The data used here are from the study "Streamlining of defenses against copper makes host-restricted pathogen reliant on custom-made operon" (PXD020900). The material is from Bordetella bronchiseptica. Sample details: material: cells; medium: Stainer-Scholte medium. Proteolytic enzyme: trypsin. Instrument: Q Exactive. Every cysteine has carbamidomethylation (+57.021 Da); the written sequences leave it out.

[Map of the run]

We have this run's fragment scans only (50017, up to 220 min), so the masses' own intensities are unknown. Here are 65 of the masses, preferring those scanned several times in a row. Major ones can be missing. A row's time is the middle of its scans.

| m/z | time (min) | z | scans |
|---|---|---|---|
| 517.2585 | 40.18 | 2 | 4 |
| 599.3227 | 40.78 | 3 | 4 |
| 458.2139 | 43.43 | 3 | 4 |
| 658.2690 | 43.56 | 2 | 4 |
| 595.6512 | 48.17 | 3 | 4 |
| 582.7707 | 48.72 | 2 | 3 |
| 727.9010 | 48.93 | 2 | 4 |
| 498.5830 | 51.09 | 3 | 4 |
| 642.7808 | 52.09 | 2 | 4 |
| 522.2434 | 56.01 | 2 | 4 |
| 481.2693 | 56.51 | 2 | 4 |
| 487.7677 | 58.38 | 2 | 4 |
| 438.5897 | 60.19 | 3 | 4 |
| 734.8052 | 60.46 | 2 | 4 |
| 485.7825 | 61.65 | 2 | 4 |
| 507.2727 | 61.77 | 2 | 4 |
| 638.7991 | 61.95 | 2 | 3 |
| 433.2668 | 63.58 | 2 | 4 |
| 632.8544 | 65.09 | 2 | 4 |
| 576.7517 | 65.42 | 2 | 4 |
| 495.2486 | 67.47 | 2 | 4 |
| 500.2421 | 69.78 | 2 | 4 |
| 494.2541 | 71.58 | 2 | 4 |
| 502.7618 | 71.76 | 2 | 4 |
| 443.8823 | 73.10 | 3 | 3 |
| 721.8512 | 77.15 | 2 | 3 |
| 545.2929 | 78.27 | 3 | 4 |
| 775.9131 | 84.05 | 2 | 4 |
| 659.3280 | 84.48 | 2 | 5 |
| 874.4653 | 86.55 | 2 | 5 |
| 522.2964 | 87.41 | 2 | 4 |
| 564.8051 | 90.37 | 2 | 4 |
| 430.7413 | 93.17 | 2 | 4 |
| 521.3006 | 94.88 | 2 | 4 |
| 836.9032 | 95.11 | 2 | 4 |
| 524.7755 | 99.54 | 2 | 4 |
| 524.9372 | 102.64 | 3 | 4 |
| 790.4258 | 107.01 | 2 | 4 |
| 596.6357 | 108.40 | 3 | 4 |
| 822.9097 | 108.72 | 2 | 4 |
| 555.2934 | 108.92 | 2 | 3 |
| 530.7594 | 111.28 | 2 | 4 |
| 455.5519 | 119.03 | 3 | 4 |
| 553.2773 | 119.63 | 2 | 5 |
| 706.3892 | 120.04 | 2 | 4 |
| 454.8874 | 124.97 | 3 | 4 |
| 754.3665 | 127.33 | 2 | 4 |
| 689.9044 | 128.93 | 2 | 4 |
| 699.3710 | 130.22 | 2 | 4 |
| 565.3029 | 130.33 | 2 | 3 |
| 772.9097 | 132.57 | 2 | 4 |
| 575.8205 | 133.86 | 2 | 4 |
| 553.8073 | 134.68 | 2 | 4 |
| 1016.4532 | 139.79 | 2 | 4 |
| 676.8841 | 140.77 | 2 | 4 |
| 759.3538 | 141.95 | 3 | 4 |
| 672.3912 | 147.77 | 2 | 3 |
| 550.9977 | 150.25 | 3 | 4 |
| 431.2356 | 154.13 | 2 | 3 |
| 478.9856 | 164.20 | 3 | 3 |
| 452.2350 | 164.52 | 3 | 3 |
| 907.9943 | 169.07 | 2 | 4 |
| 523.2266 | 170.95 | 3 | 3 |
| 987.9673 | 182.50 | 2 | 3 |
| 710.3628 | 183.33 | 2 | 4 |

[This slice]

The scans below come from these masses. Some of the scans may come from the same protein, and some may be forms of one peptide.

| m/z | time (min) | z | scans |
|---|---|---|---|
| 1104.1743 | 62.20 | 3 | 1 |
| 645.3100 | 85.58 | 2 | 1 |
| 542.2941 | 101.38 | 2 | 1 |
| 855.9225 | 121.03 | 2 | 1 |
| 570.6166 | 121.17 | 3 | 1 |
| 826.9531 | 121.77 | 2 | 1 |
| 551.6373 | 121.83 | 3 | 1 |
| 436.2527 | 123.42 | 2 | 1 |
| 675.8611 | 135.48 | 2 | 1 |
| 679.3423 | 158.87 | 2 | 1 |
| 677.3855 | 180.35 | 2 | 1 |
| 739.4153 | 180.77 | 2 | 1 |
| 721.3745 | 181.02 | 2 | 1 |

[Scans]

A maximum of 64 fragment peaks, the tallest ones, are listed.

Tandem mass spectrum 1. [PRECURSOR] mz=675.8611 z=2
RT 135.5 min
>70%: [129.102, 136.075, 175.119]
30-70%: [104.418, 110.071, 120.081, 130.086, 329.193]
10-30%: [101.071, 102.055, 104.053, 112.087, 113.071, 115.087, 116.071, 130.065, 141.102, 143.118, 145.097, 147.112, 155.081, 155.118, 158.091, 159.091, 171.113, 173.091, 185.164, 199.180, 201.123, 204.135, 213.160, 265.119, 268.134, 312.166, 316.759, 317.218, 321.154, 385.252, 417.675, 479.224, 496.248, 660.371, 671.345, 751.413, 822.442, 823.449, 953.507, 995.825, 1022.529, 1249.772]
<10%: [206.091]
Possible identities:
1) (pyro)-QRIDALAAAEPGR - 99%
Matched peaks:
175.119: y1
329.193: y3
496.248: b4
112.087: imm. R-NH3
671.345: y7
312.166: y3-NH3
1022.529: b10
101.071: imm. Q
479.224: b4-NH3
158.091: y1-NH3
751.413: b7
102.055: imm. E
822.442: b8

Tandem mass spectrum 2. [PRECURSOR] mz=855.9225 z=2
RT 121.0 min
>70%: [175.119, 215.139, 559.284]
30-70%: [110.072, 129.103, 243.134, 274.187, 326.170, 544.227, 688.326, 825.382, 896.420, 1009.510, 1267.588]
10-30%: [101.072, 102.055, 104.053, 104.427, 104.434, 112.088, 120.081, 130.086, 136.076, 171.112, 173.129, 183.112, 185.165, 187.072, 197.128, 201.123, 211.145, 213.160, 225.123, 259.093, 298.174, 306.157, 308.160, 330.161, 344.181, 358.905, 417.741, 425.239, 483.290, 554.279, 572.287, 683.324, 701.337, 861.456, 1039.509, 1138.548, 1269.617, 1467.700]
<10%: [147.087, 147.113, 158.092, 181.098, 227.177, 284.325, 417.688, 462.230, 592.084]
Possible identities:
1) EITVEEIAHEPATDR at M+1 - 99%
Matched peaks:
559.284: y5
175.119: y1
215.139: a2
896.420: y8
825.382: y7
243.134: b2
326.170: b3-H2O
1267.588: y11
110.072: imm. H
688.326: y6
1009.510: y9
201.123: internal TV
344.181: b3
1138.548: y10
259.093: internal EE
173.129: internal TV-CO
425.239: b4-H2O
683.324: b6-H2O
572.287: b5
102.055: a1
183.112: internal TV-H2O
1467.700: y13
225.123: b2-H2O
554.279: b5-H2O
701.337: b6
112.088: imm. R-NH3
462.230: y4
158.092: y1-NH3

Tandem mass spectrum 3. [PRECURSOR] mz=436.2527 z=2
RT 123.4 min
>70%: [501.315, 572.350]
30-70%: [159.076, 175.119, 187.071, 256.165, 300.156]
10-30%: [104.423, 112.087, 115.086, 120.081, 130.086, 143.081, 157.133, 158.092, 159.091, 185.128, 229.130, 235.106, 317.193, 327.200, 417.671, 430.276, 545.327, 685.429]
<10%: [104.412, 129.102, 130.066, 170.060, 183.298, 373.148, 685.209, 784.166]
Possible identities:
1) DALAALAAR - 99%
Matched peaks:
572.350: y6
501.315: y5
187.071: b2
159.076: a2
175.119: y1
300.156: b3
256.165: internal ALA
185.128: internal AL
430.276: y4
157.133: internal AL-CO
115.086: internal AA-CO
685.429: y7
317.193: y3
327.200: internal ALAA
229.130: y2-NH3
143.081: internal AA
158.092: y1-NH3
112.087: imm. R-NH3

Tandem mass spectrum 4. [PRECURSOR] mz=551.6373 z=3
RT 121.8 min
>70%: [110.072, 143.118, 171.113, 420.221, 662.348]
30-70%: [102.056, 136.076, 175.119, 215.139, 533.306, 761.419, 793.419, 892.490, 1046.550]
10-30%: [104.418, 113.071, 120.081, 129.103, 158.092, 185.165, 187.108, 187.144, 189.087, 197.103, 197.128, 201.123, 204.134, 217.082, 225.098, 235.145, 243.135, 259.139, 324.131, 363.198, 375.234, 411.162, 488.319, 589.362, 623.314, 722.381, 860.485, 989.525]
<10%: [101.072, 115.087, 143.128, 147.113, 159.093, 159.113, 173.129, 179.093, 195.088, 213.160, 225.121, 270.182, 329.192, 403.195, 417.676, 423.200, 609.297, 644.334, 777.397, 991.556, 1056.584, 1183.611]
Possible identities:
1) VAVLSHGEVVELGSTR - 99%
Matched peaks:
143.118: a2
420.221: y4
110.072: imm. H
171.113: b2
662.348: y6
533.306: y5
1046.550: y10
175.119: y1
892.490: b9
793.419: b8
215.139: internal EL-CO
761.419: y7
102.056: imm. E
225.098: internal SH
201.123: internal LS
860.485: y8
189.087: internal ST
243.135: internal EL
158.092: y1-NH3
324.131: internal HGE
185.165: internal VL-CO
197.103: internal SH-CO
411.162: internal SHGE
259.139: y2-NH3
989.525: y9
363.198: y3
173.129: internal LS-CO
195.088: internal HG
270.182: b3
423.200: internal HGEV
1183.611: y11
991.556: b10
644.334: y6-H2O
213.160: internal VL
403.195: y4-NH3

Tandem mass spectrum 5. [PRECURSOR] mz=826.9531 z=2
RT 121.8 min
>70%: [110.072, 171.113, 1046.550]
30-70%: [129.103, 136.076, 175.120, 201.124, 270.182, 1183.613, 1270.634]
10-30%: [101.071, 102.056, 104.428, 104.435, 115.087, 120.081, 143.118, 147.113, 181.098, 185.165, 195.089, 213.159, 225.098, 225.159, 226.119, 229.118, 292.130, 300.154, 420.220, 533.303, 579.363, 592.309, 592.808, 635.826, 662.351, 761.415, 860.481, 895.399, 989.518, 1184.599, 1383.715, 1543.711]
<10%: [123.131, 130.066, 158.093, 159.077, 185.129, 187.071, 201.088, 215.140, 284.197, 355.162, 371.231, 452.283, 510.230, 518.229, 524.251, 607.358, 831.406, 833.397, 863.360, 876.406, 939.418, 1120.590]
Same neutral mass as scan 4, at another charge and at about the same time. The peaks in common include scan 4's y4, y5, y6, y7, y8, y9, y10 and y11.
Possible identities:
1) VAVLSHGEVVELGSTR - 99%
Matched peaks:
171.113: b2
1046.550: y10
110.072: imm. H
270.182: b3
1270.634: y12
1183.613: y11
201.124: internal LS
175.120: y1
533.303: y5
143.118: a2
761.415: y7
229.118: internal EV
860.481: y8
225.098: internal SH
1383.715: y13
989.518: y9
592.808: y11^2 M+1
185.165: internal VL-CO
102.056: imm. E
420.220: y4
300.154: internal ELG
592.309: y11^2
579.363: a6
662.351: y6
213.159: internal VL
635.826: y12^2
195.089: internal HG
371.231: internal AVLS
284.197: internal AVL
158.093: y1-NH3
607.358: b6
187.071: internal GE
1120.590: b11
452.283: b5-H2O
159.077: internal GE-CO

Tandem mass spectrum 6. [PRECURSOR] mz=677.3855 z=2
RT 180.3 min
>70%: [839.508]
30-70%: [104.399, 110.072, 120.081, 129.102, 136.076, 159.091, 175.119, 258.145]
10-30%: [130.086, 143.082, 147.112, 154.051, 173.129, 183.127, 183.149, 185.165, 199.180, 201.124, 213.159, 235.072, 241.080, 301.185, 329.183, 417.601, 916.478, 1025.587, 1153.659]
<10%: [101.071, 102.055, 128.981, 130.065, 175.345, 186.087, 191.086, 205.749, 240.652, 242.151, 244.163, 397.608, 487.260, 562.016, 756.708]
Possible identities:
1) SLGAWPGQAVVLR - 90%
Matched peaks:
839.508: y8
159.091: imm. W
175.119: y1
258.145: b3
173.129: a2
201.124: b2
329.183: b4
301.185: a4
1025.587: y9
1153.659: y11
242.151: internal LGA
101.071: imm. Q

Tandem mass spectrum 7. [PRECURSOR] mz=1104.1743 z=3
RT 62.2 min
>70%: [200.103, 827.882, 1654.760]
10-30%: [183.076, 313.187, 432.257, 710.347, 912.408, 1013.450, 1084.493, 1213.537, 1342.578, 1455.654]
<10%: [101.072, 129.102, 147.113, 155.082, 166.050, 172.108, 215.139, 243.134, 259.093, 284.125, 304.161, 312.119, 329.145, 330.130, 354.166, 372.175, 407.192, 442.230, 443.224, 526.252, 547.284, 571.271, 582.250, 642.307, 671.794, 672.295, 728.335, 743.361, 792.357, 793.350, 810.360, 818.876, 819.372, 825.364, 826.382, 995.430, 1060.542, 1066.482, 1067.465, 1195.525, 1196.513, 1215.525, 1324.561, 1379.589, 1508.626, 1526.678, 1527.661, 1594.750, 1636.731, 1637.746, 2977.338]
Possible identities: unassigned

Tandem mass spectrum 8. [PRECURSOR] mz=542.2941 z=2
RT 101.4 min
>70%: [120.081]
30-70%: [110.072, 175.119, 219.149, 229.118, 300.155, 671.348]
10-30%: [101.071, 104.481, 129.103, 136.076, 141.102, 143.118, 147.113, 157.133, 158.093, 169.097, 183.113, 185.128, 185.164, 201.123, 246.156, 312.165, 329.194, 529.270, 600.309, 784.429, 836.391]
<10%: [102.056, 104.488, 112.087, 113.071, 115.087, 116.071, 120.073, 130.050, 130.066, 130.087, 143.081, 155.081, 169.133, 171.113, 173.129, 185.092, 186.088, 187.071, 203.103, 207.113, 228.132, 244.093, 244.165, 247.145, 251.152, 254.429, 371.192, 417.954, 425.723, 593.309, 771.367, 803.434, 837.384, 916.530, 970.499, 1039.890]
Relative to scan 1, this peptide measures about 267.13 Da lighter. Shared peaks include that scan's y1, y3 and y7. Moved by the same mass: that scan's b4 to 229.118 (b2 here).
Possible identities:
1) IDALAAAEPGR - 99%
Matched peaks:
229.118: b2
175.119: y1
671.348: y7
300.155: b3
329.194: y3
600.309: y6
312.165: y3-NH3
158.093: y1-NH3
201.123: a2
529.270: y5
784.429: y8
102.056: imm. E
112.087: imm. R-NH3
371.192: internal DALA
970.499: y10

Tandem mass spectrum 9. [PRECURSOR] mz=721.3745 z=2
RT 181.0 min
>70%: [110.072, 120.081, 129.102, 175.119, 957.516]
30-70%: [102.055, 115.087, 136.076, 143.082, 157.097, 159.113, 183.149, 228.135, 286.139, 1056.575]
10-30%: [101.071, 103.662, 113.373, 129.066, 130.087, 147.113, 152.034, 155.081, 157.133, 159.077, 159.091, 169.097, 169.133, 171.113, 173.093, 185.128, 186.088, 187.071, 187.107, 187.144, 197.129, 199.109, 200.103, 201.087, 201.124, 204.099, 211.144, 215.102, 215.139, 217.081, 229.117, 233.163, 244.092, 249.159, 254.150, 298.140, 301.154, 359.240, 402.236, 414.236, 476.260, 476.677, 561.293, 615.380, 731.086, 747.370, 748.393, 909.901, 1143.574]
Possible identities:
1) GVAAGEPLWSDLAR - 99%
Matched peaks:
129.102: a2
957.516: y8
175.119: y1
228.135: b3
157.097: b2
102.055: imm. E
359.240: y3
1143.574: y10
747.370: y6
159.091: imm. W
200.103: internal AAG
561.293: y5

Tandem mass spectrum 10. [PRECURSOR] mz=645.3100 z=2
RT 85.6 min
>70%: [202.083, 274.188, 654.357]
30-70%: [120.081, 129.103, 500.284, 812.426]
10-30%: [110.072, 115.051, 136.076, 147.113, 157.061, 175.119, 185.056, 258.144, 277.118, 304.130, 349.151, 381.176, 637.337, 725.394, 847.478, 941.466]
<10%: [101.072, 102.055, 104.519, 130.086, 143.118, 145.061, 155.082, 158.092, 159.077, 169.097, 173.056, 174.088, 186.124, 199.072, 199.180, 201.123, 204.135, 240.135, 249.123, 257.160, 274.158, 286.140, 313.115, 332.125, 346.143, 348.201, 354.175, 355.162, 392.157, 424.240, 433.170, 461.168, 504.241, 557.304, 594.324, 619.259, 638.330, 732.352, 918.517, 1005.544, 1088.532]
Possible identities:
1) SNFESAPPADVR - 99%
Matched peaks:
274.188: y2
654.357: y6
202.083: b2
120.081: imm. F
812.426: y8
175.119: y1
725.394: y7
941.466: y9
637.337: y6-NH3
349.151: b3
277.118: internal FE
381.176: internal PPAD
185.056: b2-NH3
249.123: internal FE-CO
102.055: imm. E
286.140: internal ADV
1088.532: y10
557.304: y5
257.160: y2-NH3
332.125: b3-NH3
174.088: a2
159.077: internal SA
158.092: y1-NH3
461.168: b4-NH3
169.097: internal AP

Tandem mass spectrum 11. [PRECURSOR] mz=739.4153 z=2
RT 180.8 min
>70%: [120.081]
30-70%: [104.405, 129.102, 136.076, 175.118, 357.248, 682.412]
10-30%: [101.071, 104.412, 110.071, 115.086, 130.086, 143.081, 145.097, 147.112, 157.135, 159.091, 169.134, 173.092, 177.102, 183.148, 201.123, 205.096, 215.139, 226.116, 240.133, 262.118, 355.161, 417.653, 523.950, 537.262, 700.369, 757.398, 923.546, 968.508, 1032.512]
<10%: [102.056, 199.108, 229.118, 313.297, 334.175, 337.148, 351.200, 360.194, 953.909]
Possible identities:
1) (pyro)-QKDLSLQPDLPLK - 99%
Matched peaks:
129.102: y1-H2O
682.412: y6
357.248: y3
147.112: y1
355.161: b3
240.133: b2
101.071: imm. Q
130.086: y1-NH3
923.546: y8
537.262: b5-H2O
337.148: b3-H2O

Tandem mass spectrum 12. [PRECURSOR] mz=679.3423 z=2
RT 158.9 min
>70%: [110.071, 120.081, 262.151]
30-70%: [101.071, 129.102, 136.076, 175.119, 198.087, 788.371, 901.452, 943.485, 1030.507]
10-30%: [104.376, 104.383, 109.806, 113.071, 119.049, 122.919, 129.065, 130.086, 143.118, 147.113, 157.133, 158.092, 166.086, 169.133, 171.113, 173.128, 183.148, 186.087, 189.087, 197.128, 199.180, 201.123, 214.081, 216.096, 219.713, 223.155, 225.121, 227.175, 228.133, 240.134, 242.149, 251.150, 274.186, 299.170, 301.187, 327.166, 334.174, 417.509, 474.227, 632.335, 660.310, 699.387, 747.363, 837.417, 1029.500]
Possible identities:
1) ASGLQLQWPDSR - 90%
Matched peaks:
262.151: y2
175.119: y1
901.452: y7
101.071: imm. Q
1030.507: y8 M+1
788.371: y6
198.087: b3-H2O
1029.500: y8
660.310: y5
158.092: y1-NH3
474.227: y4
299.170: internal GLQ
216.096: b3

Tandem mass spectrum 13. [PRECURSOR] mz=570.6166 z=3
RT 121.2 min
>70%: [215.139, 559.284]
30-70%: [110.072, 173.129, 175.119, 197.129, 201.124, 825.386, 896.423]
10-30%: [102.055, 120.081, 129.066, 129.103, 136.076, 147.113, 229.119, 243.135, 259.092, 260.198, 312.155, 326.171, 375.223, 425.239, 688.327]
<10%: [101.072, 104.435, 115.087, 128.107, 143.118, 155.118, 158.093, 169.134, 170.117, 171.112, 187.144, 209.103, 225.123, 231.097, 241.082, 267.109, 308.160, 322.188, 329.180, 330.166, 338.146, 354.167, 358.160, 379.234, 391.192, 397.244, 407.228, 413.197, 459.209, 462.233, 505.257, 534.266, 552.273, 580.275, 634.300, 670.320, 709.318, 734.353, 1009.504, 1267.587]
Possible identities:
1) EITVEEIAHEPATDR - 99%
Matched peaks:
215.139: a2
559.284: y5
173.129: internal TV-CO
175.119: y1
110.072: imm. H
201.124: internal TV
896.423: y8
825.386: y7
688.327: y6
259.092: internal EE
326.171: b3-H2O
312.155: internal TVE-H2O
102.055: a1
243.135: b2
229.119: internal VE
425.239: b4-H2O
209.103: internal AH
330.166: internal TVE
634.300: y11^2
459.209: internal TVEE
267.109: internal HE
225.123: b2-H2O
1009.504: y9
338.146: internal AHE
231.097: internal EE-CO
241.082: internal EE-H2O
358.160: internal VEE
462.233: y4
1267.587: y11
413.197: y7^2
158.093: y1-NH3
734.353: y13^2
322.188: internal IAH
505.257: y9^2
670.320: y6-H2O
391.192: y3

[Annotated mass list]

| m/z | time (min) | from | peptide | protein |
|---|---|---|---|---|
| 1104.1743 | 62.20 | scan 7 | unlabelled | - |
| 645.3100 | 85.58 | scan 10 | SNFESAPPADVR | queF |
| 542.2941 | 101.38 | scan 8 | IDALAAAEPGR | metN |
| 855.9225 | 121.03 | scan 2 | EITVEEIAHEPATDR at M+1 | metN |
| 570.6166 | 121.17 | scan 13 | EITVEEIAHEPATDR | metN |
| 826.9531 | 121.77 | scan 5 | VAVLSHGEVVELGSTR | metN |
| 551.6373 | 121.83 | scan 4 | VAVLSHGEVVELGSTR | metN |
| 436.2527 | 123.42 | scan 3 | DALAALAAR | metN |
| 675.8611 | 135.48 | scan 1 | (pyro)-QRIDALAAAEPGR | metN |
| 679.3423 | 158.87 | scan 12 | ASGLQLQWPDSR | NAD-dependent epimerase/dehydratase domain-containing protein (A0A0H3M169) |
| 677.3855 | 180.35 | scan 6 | SLGAWPGQAVVLR | NAD-dependent epimerase/dehydratase domain-containing protein (A0A0H3M169) |
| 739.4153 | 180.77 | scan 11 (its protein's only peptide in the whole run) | (pyro)-QKDLSLQPDLPLK | Cupin domain protein, PF06172 family (A0ABR4R934) (rests on one peptide) |
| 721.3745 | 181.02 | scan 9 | GVAAGEPLWSDLAR | metN |

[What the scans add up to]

- Scans 1, 2, 3, 4, 5, 8, 9 and 13: 6 peptides of Methionine import ATP-binding protein MetN (metN, Q7WFU9). These scans cover residues 211-226, 259-271, 282-295 and 332-355 of its 362 residues.
- Scans 6 and 12: 2 peptides of NAD-dependent epimerase/dehydratase domain-containing protein (BB3720, A0A0H3M169). These scans cover residues 142-154 and 257-268 of its 294 residues.